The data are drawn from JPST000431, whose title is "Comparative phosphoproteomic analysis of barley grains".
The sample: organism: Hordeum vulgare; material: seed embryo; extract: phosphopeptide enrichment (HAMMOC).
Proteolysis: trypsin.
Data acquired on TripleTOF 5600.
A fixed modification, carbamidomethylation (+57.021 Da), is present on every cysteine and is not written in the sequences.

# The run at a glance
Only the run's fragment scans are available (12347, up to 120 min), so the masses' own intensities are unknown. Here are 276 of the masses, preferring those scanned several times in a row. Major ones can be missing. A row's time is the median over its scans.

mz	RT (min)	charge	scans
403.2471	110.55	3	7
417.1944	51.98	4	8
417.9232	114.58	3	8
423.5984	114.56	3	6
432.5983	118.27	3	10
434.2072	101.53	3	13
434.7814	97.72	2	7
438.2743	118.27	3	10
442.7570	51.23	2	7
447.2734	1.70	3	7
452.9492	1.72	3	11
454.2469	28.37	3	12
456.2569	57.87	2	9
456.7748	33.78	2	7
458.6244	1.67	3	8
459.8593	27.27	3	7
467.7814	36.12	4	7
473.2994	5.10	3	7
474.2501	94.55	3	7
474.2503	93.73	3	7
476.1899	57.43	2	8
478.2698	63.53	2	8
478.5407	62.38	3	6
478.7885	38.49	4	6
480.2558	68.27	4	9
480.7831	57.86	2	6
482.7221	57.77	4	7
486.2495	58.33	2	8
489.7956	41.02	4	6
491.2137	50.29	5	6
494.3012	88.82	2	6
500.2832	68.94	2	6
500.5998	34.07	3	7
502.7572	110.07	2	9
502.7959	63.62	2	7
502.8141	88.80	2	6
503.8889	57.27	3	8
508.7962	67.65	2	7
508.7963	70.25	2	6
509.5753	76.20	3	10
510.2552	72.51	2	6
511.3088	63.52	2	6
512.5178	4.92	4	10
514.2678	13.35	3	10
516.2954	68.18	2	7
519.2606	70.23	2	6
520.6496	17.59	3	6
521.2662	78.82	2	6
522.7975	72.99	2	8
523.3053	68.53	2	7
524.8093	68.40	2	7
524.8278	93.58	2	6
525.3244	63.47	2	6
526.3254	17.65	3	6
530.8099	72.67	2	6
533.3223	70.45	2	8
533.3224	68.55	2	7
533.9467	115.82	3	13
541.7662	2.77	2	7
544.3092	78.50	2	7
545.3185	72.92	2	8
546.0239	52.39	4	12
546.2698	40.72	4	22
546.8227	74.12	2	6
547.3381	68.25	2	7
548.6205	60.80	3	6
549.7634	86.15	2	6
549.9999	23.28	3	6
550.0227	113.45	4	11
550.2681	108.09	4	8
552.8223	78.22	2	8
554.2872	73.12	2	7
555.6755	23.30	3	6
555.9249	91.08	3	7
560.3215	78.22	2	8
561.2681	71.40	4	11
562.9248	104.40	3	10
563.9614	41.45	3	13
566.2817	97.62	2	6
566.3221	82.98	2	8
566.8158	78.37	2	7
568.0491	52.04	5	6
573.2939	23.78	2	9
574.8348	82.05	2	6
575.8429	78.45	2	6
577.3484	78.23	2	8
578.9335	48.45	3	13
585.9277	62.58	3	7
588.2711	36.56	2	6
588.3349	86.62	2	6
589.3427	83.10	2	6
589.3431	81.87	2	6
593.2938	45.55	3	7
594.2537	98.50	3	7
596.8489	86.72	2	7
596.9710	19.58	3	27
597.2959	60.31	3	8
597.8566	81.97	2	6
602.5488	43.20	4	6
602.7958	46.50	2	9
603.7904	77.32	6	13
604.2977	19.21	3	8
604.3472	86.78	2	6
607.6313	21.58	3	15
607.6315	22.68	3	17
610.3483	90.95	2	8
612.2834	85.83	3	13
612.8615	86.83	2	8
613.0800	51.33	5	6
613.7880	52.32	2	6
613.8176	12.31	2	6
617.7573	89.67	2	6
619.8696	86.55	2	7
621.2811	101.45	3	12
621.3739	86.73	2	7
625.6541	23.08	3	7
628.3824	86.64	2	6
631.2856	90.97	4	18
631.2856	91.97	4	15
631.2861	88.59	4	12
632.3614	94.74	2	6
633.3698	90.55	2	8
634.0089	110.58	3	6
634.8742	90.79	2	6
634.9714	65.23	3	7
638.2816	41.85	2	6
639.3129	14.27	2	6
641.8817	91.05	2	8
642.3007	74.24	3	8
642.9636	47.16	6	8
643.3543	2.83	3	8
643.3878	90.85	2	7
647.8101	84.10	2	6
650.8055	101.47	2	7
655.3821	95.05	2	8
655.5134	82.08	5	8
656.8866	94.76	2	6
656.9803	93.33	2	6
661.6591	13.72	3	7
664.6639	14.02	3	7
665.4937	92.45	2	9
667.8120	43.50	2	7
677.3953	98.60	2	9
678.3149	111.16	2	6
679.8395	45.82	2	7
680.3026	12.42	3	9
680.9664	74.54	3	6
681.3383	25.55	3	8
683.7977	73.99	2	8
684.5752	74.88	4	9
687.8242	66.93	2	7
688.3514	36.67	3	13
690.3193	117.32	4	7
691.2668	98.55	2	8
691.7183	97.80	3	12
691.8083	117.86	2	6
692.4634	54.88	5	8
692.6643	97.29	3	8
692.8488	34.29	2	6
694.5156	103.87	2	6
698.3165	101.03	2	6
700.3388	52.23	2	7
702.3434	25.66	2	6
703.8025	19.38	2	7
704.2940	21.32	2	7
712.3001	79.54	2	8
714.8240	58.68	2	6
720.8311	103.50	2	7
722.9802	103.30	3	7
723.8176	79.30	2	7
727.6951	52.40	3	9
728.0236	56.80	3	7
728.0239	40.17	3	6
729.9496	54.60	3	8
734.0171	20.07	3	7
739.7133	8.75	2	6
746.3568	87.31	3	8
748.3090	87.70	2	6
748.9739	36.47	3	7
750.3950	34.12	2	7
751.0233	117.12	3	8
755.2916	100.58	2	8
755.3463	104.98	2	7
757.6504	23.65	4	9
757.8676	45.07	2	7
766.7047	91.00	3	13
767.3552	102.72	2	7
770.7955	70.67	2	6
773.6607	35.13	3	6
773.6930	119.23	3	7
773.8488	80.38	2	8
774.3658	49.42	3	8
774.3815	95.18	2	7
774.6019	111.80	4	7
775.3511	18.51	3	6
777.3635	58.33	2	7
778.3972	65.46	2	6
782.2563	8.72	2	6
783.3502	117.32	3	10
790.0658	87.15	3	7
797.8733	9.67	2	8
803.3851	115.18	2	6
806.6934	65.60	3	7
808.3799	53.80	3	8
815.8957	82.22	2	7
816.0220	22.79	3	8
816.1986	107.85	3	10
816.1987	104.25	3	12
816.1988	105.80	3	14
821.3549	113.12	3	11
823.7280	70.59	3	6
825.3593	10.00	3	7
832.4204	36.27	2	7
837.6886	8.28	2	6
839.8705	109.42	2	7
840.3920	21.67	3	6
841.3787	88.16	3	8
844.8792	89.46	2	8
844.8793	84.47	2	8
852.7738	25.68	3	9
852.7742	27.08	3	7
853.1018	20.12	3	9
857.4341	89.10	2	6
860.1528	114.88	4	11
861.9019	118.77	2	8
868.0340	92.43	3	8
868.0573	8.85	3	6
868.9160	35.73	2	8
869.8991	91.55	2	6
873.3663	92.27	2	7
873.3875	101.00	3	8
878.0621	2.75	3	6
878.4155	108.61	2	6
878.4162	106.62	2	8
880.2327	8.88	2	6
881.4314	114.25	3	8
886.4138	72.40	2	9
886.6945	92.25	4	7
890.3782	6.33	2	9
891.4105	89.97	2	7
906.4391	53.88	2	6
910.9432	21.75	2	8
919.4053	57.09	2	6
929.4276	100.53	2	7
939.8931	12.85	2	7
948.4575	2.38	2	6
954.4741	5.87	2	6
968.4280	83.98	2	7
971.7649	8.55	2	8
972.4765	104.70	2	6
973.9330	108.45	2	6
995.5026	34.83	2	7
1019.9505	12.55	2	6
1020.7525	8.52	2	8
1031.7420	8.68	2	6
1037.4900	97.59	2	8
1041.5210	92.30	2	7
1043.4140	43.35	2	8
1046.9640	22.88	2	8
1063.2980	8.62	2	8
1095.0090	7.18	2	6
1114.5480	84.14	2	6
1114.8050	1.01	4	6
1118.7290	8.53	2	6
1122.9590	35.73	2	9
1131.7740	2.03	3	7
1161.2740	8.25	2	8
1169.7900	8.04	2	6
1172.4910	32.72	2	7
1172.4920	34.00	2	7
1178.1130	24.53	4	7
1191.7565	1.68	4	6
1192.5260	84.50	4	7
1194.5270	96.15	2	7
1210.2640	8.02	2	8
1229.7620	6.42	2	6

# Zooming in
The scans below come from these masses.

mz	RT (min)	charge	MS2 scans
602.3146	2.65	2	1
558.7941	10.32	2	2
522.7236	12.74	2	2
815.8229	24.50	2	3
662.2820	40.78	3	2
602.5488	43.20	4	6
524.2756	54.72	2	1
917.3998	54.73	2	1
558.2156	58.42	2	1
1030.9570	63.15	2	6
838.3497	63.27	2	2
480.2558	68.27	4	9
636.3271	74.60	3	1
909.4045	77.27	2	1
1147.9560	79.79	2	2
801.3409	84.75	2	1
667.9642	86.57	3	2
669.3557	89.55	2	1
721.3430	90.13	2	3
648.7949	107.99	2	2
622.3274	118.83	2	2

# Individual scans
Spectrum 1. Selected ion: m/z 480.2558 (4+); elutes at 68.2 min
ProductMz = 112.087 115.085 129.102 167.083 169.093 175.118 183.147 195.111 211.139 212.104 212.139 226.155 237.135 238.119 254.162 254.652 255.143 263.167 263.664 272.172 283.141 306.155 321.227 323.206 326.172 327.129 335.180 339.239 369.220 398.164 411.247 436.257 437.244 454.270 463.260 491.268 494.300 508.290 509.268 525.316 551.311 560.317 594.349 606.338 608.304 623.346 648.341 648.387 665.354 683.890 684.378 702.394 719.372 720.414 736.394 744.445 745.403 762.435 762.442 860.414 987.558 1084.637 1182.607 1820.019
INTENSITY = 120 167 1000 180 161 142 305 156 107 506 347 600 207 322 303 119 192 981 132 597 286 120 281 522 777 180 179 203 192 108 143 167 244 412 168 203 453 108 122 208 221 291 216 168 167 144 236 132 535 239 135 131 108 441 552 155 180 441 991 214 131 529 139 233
Candidate: KPLDPNAPPKPAS(ph)PRPR
Posterior probability: 99%
Peak assignments: 112.09: imm(R-NH3), 175.12: y1, 195.11: PP internal, 212.10: PN internal, 226.16: b2, 254.16: y2-H2O, 254.65: y4-NH3²⁺, 255.14: y2-NH3, 263.17: y4²⁺, 272.17: y2, 283.14: PNA internal, 321.23: b3-H2O, 323.21: PPK internal, 326.17: PLD internal, 327.13: DPN internal, 339.24: b3, 398.16: DPNA internal, 411.25: y3-NH3, 436.26: b4-H2O, 437.24: b4-NH3, 454.27: b4, 494.30: y9-H3PO4²⁺, 508.29: y4-NH3, 525.32: y4, 551.31: b5, 594.35: y5-H3PO4, 608.30: PLDPNA internal, 648.34: b6-NH3, 665.35: b6, 683.89: y13-H3PO4²⁺, 719.37: b7-NH3, 736.39: b7, 762.44: y7-H3PO4, 860.41: y7, 1084.64: y10-H3PO4, 1182.61: y10

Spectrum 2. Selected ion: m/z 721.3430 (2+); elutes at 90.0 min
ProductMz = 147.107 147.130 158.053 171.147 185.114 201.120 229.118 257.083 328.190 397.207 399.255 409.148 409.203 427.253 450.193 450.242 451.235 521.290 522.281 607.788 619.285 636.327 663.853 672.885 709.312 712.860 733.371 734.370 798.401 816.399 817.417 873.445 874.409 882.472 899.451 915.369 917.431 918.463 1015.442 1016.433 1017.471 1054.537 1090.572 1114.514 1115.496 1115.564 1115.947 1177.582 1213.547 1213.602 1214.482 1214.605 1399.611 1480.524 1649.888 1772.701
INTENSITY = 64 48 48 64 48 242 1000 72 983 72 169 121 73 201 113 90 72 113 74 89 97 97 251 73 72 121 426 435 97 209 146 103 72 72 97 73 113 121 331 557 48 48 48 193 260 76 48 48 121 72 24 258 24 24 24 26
Candidate: VEVVTT(ph)PDATTTK
Posterior probability: 90%
Other candidates: VEVVT(ph)TPDATTTK, probability 5%
The site of the modification is ambiguous.
Peak assignments for the leading candidate: 201.12: a2, 229.12: b2, 328.19: b3, 427.25: b4, 521.29: y5, 619.29: y6-NH3, 636.33: y6, 709.31: b6, 733.37: y7, 816.40: y8-H3PO4, 1015.44: y9, 1114.51: y10, 1213.55: y11

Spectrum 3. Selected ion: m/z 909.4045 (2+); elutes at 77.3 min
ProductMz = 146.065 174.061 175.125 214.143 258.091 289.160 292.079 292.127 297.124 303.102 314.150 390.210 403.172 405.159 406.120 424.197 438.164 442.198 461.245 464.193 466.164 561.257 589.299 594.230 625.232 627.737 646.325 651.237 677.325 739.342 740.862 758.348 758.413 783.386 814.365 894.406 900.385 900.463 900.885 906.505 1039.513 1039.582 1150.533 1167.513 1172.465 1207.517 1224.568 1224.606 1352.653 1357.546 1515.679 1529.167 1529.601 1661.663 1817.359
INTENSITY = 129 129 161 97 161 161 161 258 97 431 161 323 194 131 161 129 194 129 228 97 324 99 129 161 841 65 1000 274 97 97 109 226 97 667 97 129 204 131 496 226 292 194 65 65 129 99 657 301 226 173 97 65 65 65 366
Candidate: (ac)-MEYQGQQQHGQATNR
Posterior probability: 99%
Peak assignments: 146.07: a1, 174.06: b1, 289.16: y2, 292.13: YQ internal, 303.10: b2, 390.21: y3, 438.16: a3, 461.25: y4, 466.16: b3, 589.30: y5, 594.23: b4, 646.33: y6, 651.24: b5, 758.35: y13²⁺, 783.39: y7, 814.37: y14-NH3²⁺, 894.41: y8-NH3, 900.39: precursor-H2O²⁺, 900.89: precursor-NH3²⁺, 1039.51: y9, 1150.53: y10-NH3, 1172.47: b9, 1224.57: y11, 1352.65: y12, 1357.55: b11, 1515.68: y13

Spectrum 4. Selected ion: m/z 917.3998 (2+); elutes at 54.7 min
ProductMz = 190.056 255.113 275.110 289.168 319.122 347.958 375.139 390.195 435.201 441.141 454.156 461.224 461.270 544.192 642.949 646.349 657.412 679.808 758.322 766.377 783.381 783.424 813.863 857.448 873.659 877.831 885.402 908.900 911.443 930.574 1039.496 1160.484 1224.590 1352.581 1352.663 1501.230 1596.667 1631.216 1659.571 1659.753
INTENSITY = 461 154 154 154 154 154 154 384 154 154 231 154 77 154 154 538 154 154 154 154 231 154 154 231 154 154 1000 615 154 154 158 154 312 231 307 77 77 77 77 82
Relative to scan 3, this peptide measures about 15.99 Da heavier. The peaks in common include that scan's y7, y9, y11 and y12. Moved by the same mass: scan 3's b1 to 190.06.
Candidate: (ac)-M(ox)EYQGQQQHGQATNR
Posterior probability: 90%
Peak assignments: 190.06: b1, 454.16: a3, 783.38: y7, 813.86: y14-H2O²⁺, 885.40: precursor-CH4SO²⁺, 908.90: precursor-NH3²⁺, 911.44: y8, 1039.50: y9, 1224.59: y11, 1352.66: y12

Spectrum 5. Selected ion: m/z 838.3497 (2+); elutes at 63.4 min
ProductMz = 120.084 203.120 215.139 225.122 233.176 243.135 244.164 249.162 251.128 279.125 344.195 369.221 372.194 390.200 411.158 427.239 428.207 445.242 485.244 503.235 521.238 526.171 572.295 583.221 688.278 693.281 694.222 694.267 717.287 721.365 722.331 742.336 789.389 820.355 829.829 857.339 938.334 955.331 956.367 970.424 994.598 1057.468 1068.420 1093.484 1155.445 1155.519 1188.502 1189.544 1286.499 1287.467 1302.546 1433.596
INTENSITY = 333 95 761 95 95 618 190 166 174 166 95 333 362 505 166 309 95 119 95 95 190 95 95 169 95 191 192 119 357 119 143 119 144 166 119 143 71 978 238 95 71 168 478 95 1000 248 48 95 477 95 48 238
Candidate: ELFMSLDEQGDS(ph)PK
Posterior probability: 99%
Peak assignments: 215.14: a2, 225.12: b2-H2O, 243.14: b2, 244.16: y2, 372.19: b3-H2O, 390.20: b3, 411.16: y3, 428.21: y4-H3PO4, 485.24: y5-H3PO4, 503.24: b4-H2O, 521.24: b4, 583.22: y5, 717.29: y12²⁺, 721.37: b6, 742.34: y7-H3PO4, 829.83: precursor-NH3²⁺, 955.33: y8, 1057.47: y10-H3PO4, 1068.42: y9, 1093.48: b9, 1155.45: y10, 1188.50: y11-H3PO4, 1286.50: y11

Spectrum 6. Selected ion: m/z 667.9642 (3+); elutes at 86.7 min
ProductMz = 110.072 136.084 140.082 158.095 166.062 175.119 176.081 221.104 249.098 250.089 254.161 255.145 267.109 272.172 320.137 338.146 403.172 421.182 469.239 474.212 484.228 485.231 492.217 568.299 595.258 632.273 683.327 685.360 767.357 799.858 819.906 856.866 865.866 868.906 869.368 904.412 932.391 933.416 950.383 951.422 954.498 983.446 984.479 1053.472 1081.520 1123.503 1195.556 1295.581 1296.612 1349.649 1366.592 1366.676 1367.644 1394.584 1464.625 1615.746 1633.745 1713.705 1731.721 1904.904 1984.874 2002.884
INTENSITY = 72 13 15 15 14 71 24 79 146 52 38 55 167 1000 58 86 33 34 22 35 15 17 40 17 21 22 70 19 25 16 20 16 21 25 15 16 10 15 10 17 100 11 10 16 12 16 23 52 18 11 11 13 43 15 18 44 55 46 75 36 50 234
Candidate: EHATAASY(ph)HPTAGAAVDPR
Posterior probability: 75%
Other candidates: EHATAAS(ph)YHPTAGAAVDPR, probability 10%; something else, probability 15%
The site of the modification is ambiguous.
Peak assignments for the leading candidate: 110.07: imm(H), 158.10: y1-NH3, 175.12: y1, 249.10: b2-H2O, 254.16: y2-H2O, 255.15: y2-NH3, 267.11: b2, 272.17: y2, 320.14: b3-H2O, 338.15: b3, 421.18: b4-H2O, 469.24: y4-NH3, 492.22: b5-H2O, 685.36: y7, 865.87: b17²⁺, 954.50: y10

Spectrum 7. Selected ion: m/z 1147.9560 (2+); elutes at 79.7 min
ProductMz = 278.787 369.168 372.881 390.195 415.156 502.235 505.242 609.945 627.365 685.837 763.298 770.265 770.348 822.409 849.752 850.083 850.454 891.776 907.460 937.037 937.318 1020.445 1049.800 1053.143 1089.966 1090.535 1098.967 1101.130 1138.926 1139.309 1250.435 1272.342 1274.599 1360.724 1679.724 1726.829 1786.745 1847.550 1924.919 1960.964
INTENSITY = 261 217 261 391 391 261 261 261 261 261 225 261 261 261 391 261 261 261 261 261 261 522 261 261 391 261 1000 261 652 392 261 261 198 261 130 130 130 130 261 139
Candidate: (pyro)-QSSFS(ph)GLFQDDSYQHDTNR
Posterior probability: 20%
Other candidates: (pyro)-QS(ph)SFSGLFQDDSYQHDTNR, probability 20%; (pyro)-QSS(ph)FSGLFQDDSYQHDTNR, probability 20%; something else, probability 40%
The site of the modification is ambiguous.
Peak assignments for the leading candidate: 415.16: b4-H2O, 505.24: y4, 770.27: b7, 770.35: y6, 1020.45: y8, 1098.97: precursor-H3PO4²⁺, 1138.93: precursor-H2O²⁺

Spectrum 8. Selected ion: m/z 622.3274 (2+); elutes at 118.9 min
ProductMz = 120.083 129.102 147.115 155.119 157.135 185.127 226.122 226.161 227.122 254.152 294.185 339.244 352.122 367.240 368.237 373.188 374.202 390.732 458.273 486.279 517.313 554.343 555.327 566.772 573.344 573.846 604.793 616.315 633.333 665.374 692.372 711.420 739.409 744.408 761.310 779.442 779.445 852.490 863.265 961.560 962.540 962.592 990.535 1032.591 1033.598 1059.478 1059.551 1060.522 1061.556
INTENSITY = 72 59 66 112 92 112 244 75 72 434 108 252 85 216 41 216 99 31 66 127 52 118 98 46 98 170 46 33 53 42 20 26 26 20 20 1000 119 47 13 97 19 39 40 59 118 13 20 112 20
Candidate: IAS(ph)IPQFLFK
Posterior probability: 50%
Other candidates: IAS(ph)LPQFLFK, probability 50%
The sequence fits with Ile and with Leu.
Peak assignments for the leading candidate: 120.08: imm(F), 129.10: y1-H2O, 147.12: y1, 157.14: a2, 185.13: b2, 254.15: b3-H3PO4, 294.19: y2, 352.12: b3, 367.24: b4-H3PO4, 373.19: PQF internal, 554.34: y4, 573.34: precursor-H3PO4²⁺, 665.37: y5-NH3, 739.41: b7-H3PO4, 779.45: y6, 852.49: b8-H3PO4, 961.56: y8-H3PO4, 1032.59: y9-H3PO4, 1059.55: y8

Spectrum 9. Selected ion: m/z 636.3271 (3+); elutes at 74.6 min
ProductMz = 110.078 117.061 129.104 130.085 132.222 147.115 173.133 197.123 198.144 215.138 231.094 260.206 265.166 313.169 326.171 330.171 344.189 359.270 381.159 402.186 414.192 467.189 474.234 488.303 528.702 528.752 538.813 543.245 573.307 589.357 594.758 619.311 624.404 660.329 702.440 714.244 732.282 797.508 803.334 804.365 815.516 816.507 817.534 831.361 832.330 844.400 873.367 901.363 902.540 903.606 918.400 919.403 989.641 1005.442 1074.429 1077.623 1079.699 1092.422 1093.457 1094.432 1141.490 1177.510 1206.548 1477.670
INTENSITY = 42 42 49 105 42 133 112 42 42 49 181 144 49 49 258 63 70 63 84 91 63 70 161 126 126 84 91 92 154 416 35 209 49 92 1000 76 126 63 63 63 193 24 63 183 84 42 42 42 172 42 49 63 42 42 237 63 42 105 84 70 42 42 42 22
Candidate: DDERESVSSSILTEVIK
Posterior probability: 99%
Peak assignments: 129.10: y1-H2O, 130.09: y1-NH3, 147.12: y1, 215.14: LT internal, 359.27: y3, 488.30: y4, 538.81: y10²⁺, 589.36: y5, 594.76: b11-NH3²⁺, 702.44: y6, 732.28: b6, 797.51: y7-H2O, 815.52: y7, 831.36: b7, 901.36: b8-NH3, 902.54: y8, 1074.43: b10-H2O

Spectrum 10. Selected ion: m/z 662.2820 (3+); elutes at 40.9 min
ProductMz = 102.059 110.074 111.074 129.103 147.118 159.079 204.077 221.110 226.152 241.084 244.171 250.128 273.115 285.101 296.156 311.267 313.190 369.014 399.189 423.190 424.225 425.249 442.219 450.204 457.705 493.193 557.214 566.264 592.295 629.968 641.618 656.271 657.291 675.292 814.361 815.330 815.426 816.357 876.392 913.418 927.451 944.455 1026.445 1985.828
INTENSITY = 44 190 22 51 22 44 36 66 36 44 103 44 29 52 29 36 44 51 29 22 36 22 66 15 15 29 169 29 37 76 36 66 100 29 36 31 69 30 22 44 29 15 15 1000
Candidate: HM(ox)TNGVTGEESSAKES(ph)PK
Posterior probability: 85%
Other candidates: something else, probability 15%
Peak assignments: 110.07: imm(H), 129.10: y1-H2O, 285.10: b2, 313.19: y3-H3PO4, 557.21: b5, 656.27: b6, 814.36: b8, 815.43: y8-H3PO4, 913.42: y8, 944.46: y9-H3PO4

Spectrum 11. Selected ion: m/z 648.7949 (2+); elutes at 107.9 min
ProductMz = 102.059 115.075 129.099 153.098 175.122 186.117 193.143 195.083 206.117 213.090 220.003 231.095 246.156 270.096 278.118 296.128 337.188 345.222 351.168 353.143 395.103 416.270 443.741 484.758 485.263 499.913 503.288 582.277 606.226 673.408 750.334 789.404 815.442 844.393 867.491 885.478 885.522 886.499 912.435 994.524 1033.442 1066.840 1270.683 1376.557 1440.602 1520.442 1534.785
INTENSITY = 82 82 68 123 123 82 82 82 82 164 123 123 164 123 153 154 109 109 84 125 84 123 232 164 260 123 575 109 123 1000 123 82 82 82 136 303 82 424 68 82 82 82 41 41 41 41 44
Candidate: ETT(ph)PDGISAVAR
Posterior probability: 99%
Peak assignments: 175.12: y1, 213.09: b2-H2O, 231.10: b2, 246.16: y2, 345.22: y3, 484.76: y10-H3PO4²⁺, 503.29: y5, 673.41: y7, 885.48: y9, 1033.44: b10-H2O

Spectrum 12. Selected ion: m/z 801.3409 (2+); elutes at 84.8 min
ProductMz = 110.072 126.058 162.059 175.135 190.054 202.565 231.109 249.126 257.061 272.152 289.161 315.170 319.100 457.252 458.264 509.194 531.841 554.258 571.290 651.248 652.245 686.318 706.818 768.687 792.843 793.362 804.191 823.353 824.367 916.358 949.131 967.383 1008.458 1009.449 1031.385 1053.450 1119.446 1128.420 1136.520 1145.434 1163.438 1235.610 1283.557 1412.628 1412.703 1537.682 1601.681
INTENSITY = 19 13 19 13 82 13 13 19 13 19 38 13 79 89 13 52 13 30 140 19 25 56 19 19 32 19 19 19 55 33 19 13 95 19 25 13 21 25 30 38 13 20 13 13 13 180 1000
Candidate: (ac)-M(ox)EFQGQHDNPANR
Posterior probability: 99%
Peak assignments: 110.07: imm(H), 162.06: a1, 190.05: b1, 289.16: y2, 319.10: b2, 457.25: y4, 554.26: y5-NH3, 571.29: y5, 651.25: b5, 686.32: y6, 706.82: y12²⁺, 916.36: b7, 967.38: b8-CH4SO, 1008.46: y9, 1031.39: b8, 1128.42: b9-NH3, 1136.52: y10, 1145.43: b9, 1412.63: y12, 1601.68: precursor

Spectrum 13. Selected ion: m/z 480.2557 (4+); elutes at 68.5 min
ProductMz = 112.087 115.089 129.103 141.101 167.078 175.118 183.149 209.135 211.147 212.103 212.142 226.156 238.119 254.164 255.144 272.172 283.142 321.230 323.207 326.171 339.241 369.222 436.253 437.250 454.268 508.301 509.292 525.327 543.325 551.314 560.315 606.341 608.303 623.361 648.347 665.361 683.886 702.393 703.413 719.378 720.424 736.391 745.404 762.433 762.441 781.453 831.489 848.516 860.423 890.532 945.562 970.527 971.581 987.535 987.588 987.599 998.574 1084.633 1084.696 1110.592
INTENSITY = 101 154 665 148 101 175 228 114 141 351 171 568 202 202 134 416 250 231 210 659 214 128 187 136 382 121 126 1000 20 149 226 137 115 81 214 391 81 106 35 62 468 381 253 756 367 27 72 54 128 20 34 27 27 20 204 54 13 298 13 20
The same precursor as scan 1 and at about the same time. The peaks in common include that scan's b4, b5, b6, b7, y1, y2, y4 and y7.
Candidate: KPLDPNAPPKPAS(ph)PRPR
Posterior probability: 99%
Peak assignments: 112.09: imm(R-NH3), 175.12: y1, 183.15: PL-CO internal, 211.15: PL internal, 212.10: PN internal, 226.16: b2, 255.14: y2-NH3, 272.17: y2, 283.14: PNA internal, 321.23: b3-H2O, 323.21: PPK internal, 326.17: PLD internal, 339.24: b3, 436.25: b4-H2O, 454.27: b4, 508.30: y4-NH3, 525.33: y4, 551.31: b5, 608.30: PLDPNA internal, 648.35: b6-NH3, 665.36: b6, 683.89: y13-H3PO4²⁺, 719.38: b7-NH3, 736.39: b7, 762.43: y7-H3PO4, 860.42: y7, 890.53: y8-H3PO4, 987.59: y9-H3PO4, 1084.63: y10-H3PO4

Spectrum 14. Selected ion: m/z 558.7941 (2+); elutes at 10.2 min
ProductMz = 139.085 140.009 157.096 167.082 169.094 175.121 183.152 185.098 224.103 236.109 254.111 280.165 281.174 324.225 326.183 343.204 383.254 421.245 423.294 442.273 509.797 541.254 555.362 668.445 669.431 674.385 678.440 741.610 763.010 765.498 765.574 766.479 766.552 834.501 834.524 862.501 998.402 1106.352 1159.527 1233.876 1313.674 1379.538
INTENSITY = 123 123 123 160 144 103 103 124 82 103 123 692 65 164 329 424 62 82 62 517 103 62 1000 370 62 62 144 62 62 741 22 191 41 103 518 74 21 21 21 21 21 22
Candidate: S(ph)PSPLLVPAR
Posterior probability: 60%
Other candidates: SPS(ph)PLLVPAR, probability 35%
The site of the modification is ambiguous.
Peak assignments for the leading candidate: 140.01: a1, 167.08: b2-H3PO4, 175.12: y1, 254.11: b3-H3PO4, 324.23: PLL internal, 326.18: y3-NH3, 343.20: y3, 383.25: y7²⁺, 423.29: PLLV internal, 442.27: y4, 509.80: precursor-H3PO4²⁺, 555.36: y5, 668.45: y6, 765.50: y7, 834.52: y8-H2O

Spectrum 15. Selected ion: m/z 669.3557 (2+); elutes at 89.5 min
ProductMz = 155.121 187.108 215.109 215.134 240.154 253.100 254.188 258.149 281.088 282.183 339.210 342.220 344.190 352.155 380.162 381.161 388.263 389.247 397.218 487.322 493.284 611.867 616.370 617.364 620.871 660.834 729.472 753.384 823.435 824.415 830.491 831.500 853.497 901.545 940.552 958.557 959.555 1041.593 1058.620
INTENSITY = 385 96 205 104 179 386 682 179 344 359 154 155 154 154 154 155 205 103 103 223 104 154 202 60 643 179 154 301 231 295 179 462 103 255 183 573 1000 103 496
Candidate: S(ph)IVGATLEVIQK
Posterior probability: 99%
Peak assignments: 258.15: y2-NH3, 281.09: b2, 282.18: b3-H3PO4, 380.16: b3, 388.26: y3, 487.32: y4, 616.37: y5, 660.83: precursor-NH3²⁺, 830.49: y7, 901.55: y8, 940.55: y9-H2O, 958.56: y9

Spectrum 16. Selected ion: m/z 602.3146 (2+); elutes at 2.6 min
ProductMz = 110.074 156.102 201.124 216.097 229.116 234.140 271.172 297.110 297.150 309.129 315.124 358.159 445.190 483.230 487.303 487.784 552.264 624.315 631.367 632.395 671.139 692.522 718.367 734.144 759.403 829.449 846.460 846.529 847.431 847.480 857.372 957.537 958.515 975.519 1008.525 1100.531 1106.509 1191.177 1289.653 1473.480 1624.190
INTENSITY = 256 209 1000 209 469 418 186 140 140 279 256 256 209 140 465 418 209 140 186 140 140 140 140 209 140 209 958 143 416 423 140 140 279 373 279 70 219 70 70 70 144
Candidate: DLESQANVLSK
Posterior probability: 90%
Peak assignments: 201.12: a2, 229.12: b2, 234.14: y2, 358.16: b3, 445.19: b4, 631.37: y6, 829.45: y8-NH3, 846.46: y8, 975.52: y9

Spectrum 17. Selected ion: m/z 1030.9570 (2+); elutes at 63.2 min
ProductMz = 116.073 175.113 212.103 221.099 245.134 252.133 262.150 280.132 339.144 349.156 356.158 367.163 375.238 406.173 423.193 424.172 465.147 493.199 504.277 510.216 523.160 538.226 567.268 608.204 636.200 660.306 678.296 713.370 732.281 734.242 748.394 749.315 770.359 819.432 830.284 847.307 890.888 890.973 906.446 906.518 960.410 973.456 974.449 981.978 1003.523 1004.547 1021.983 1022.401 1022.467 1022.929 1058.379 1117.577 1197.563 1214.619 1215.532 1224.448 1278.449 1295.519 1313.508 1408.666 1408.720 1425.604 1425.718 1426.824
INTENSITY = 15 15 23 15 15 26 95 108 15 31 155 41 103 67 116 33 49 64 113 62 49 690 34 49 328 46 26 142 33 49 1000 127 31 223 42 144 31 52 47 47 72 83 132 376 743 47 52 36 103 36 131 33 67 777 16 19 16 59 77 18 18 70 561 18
Candidate: (ac)-AS(ph)PSGNPNPNPSAPFELSR
Posterior probability: 70%
Other candidates: (ac)-ASPS(ph)GNPNPNPSAPFELSR, probability 30%
The site of the modification is ambiguous.
Peak assignments for the leading candidate: 212.10: NP internal, 262.15: y2, 280.13: b3-H3PO4, 356.16: PSGN internal, 367.16: b4-H3PO4, 375.24: y3, 465.15: b4, 504.28: y4, 538.23: b6-H3PO4, 636.20: b6, 713.37: y13²⁺, 748.39: y6, 749.32: b8-H3PO4, 819.43: y7, 830.28: b8-NH3, 847.31: b8, 960.41: b10-H3PO4, 974.45: y18²⁺, 981.98: precursor-H3PO4²⁺, 1003.52: y9, 1058.38: b10, 1117.58: y10, 1214.62: y11, 1215.53: b13-H3PO4, 1224.45: b12-H2O, 1295.52: b13-H2O, 1313.51: b13, 1408.67: y13-NH3, 1425.72: y13

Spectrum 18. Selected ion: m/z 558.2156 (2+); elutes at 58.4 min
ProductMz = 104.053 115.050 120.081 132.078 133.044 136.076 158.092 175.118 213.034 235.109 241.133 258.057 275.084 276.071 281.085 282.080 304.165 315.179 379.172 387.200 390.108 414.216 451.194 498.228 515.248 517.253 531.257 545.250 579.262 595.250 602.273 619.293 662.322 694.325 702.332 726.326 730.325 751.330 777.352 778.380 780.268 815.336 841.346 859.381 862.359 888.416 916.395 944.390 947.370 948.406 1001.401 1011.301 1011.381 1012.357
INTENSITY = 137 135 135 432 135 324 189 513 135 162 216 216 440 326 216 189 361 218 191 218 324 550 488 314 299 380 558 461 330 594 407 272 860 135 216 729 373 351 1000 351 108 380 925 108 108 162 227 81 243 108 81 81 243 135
Candidate: NCDFQM(ox)ER
Posterior probability: 99%
Peak assignments: 104.05: imm(M), 120.08: imm(F), 133.04: imm(C(cam)), 158.09: y1-NH3, 175.12: y1, 258.06: b2-NH3, 275.08: b2, 304.17: y2, 387.20: y3-CH4SO, 390.11: b3, 451.19: y3, 579.26: y4, 726.33: y5, 777.35: y6-CH4SO, 841.35: y6, 1001.40: y7
Probably mixed in: REQMGQEGYSEM(ox)GR, 3+, precursor 558.57. Ions: 545.25: b4, 595.25: y5, 602.27: b5, 815.34: y7, 859.38: b7, 916.40: b8

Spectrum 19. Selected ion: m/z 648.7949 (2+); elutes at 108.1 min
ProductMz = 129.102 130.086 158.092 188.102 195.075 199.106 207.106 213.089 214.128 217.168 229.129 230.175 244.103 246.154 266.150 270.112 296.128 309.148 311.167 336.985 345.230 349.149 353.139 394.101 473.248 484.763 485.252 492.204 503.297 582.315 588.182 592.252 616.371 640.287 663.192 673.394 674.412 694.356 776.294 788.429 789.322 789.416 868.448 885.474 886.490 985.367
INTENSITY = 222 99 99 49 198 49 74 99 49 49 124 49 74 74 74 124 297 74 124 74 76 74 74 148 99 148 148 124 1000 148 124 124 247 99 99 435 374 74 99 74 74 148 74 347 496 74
The same precursor as scan 11 and at about the same time. The peaks in common include that scan's y2, y3, y5, y7 and y9.
Candidate: ETT(ph)PDGISAVAR
Posterior probability: 85%
Other candidates: ET(ph)TPDGISAVAR, probability 10%
The site of the modification is ambiguous.
Peak assignments for the leading candidate: 158.09: y1-NH3, 213.09: b2-H2O, 229.13: y2-NH3, 246.15: y2, 345.23: y3, 394.10: b3-H2O, 484.76: y10-H3PO4²⁺, 503.30: y5, 616.37: y6, 640.29: precursor-NH3²⁺, 663.19: b6-H2O, 673.39: y7, 776.29: b7-H2O, 788.43: y8, 868.45: y9-NH3, 885.47: y9

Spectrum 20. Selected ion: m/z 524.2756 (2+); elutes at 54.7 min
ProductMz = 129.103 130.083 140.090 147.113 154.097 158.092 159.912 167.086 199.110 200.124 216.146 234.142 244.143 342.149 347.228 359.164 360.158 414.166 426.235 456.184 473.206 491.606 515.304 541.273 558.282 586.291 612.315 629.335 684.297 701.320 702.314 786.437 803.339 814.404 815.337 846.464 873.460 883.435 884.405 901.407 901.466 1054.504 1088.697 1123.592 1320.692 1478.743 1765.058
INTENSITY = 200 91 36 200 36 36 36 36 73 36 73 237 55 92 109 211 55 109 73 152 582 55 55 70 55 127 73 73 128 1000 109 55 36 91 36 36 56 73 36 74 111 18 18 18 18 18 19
Candidate: RSDNIDLSK
Posterior probability: 99%
Peak assignments: 129.10: y1-H2O, 147.11: y1, 216.15: a2, 234.14: y2, 244.14: b2, 347.23: y3, 359.16: b3, 456.18: b4-NH3, 473.21: b4, 586.29: b5, 684.30: b6-NH3, 701.32: b6, 814.40: b7, 883.44: b8-H2O, 884.41: b8-NH3

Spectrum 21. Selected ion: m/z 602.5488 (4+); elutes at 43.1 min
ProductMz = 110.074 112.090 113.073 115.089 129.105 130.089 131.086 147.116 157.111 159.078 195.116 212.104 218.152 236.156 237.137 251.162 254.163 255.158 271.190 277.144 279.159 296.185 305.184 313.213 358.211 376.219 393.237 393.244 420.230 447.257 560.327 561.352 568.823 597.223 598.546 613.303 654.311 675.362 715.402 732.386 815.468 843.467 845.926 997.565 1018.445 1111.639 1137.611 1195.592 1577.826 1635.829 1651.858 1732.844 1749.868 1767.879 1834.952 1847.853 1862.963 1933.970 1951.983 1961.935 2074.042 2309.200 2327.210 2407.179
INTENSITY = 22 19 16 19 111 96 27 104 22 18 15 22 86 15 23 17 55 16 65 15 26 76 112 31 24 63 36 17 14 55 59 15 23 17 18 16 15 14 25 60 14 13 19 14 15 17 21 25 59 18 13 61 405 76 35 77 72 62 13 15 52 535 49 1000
Candidate: RRPPPQQHRPS(ph)GGGSGDLAASAK
Posterior probability: 50%
Other candidates: RRPPPQQHRPSGGGS(ph)GDLAASAK, probability 35%
The site of the modification is ambiguous.
Peak assignments for the leading candidate: 110.07: imm(H), 130.09: y1-NH3, 147.12: y1, 157.11: b2²⁺, 218.15: y2, 254.16: b4²⁺, 296.19: b2-NH3, 305.18: y3, 313.21: b2, 358.21: y4-H2O, 376.22: y4, 393.24: b3-NH3, 420.23: PPPQ internal, 447.26: y5, 568.82: b9-NH3²⁺, 654.31: b18³⁺, 675.36: y7, 715.40: b6-NH3, 732.39: y8, 843.47: b7-NH3, 997.57: b8, 1577.83: b15-H3PO4, 1732.84: b16, 1749.87: b17-H3PO4, 1847.85: b17, 1862.96: b18-H3PO4, 1933.97: b19-H3PO4, 2407.18: precursor

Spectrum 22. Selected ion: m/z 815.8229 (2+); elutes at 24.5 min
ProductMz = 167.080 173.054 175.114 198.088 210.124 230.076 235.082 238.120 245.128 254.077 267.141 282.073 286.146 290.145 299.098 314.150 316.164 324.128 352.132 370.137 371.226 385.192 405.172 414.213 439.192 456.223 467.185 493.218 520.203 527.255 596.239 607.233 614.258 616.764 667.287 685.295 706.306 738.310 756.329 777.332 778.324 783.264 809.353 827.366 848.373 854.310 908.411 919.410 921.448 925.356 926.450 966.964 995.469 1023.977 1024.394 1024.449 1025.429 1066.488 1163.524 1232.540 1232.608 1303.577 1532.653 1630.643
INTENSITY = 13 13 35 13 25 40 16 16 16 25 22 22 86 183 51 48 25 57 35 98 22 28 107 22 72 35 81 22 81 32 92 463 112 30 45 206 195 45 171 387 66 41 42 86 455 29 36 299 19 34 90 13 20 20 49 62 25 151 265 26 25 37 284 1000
Candidate: DGGAS(ph)PFAAAVSDDDR
Posterior probability: 99%
Peak assignments: 173.05: b2, 230.08: b3, 245.13: PF internal, 290.15: y2, 316.16: PFA internal, 370.14: b5-H3PO4, 405.17: y3, 467.19: b6-H3PO4, 520.20: y4, 607.23: y5, 614.26: b7-H3PO4, 685.30: b8-H3PO4, 706.31: y6, 756.33: b9-H3PO4, 777.33: y7, 783.26: b8, 827.37: b10-H3PO4, 848.37: y8, 854.31: b9, 919.41: y9, 925.36: b10, 926.45: b11-H3PO4, 1024.39: b11, 1066.49: y10, 1163.52: y11, 1232.54: y12-H3PO4, 1303.58: y13-H3PO4, 1630.64: precursor

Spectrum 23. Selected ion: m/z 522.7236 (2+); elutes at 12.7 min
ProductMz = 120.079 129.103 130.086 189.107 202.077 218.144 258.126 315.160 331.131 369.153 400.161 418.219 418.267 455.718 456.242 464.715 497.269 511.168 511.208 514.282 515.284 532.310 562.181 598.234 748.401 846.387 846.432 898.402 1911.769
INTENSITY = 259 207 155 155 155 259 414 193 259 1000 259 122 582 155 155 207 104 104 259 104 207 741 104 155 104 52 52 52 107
Candidate: (pyro)-QSS(ph)FNSLAK
Posterior probability: 90%
Other candidates: (pyro)-QS(ph)SFNSLAK, probability 5%
The site of the modification is ambiguous.
Peak assignments for the leading candidate: 120.08: imm(F), 129.10: y1-H2O, 130.09: y1-NH3, 418.22: y8-H3PO4²⁺, 418.27: y4, 515.28: y5-NH3, 532.31: y5, 748.40: y7-H3PO4, 846.39: y7

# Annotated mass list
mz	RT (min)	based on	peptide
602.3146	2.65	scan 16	DLESQANVLSK
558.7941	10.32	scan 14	S(ph)PSPLLVPAR (site uncertain)
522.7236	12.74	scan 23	(pyro)-QSS(ph)FNSLAK (site uncertain)
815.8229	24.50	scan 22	DGGAS(ph)PFAAAVSDDDR
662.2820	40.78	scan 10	HM(ox)TNGVTGEESSAKES(ph)PK
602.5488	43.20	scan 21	RRPPPQQHRPS(ph)GGGSGDLAASAK (site uncertain)
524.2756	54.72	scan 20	RSDNIDLSK
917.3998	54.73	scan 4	(ac)-M(ox)EYQGQQQHGQATNR
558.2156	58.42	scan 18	NCDFQM(ox)ER
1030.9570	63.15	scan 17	(ac)-AS(ph)PSGNPNPNPSAPFELSR (site uncertain)
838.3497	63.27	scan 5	ELFMSLDEQGDS(ph)PK
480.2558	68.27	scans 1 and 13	KPLDPNAPPKPAS(ph)PRPR
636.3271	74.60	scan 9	DDERESVSSSILTEVIK
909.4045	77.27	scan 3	(ac)-MEYQGQQQHGQATNR
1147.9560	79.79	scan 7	(pyro)-QSSFS(ph)GLFQDDSYQHDTNR (only a guess)
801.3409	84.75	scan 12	(ac)-M(ox)EFQGQHDNPANR
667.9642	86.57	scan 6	EHATAASY(ph)HPTAGAAVDPR (site uncertain)
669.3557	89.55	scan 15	S(ph)IVGATLEVIQK
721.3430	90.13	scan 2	VEVVTT(ph)PDATTTK (site uncertain)
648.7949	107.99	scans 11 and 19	ETT(ph)PDGISAVAR
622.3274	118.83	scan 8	IAS(ph)IPQFLFK (I or L uncertain)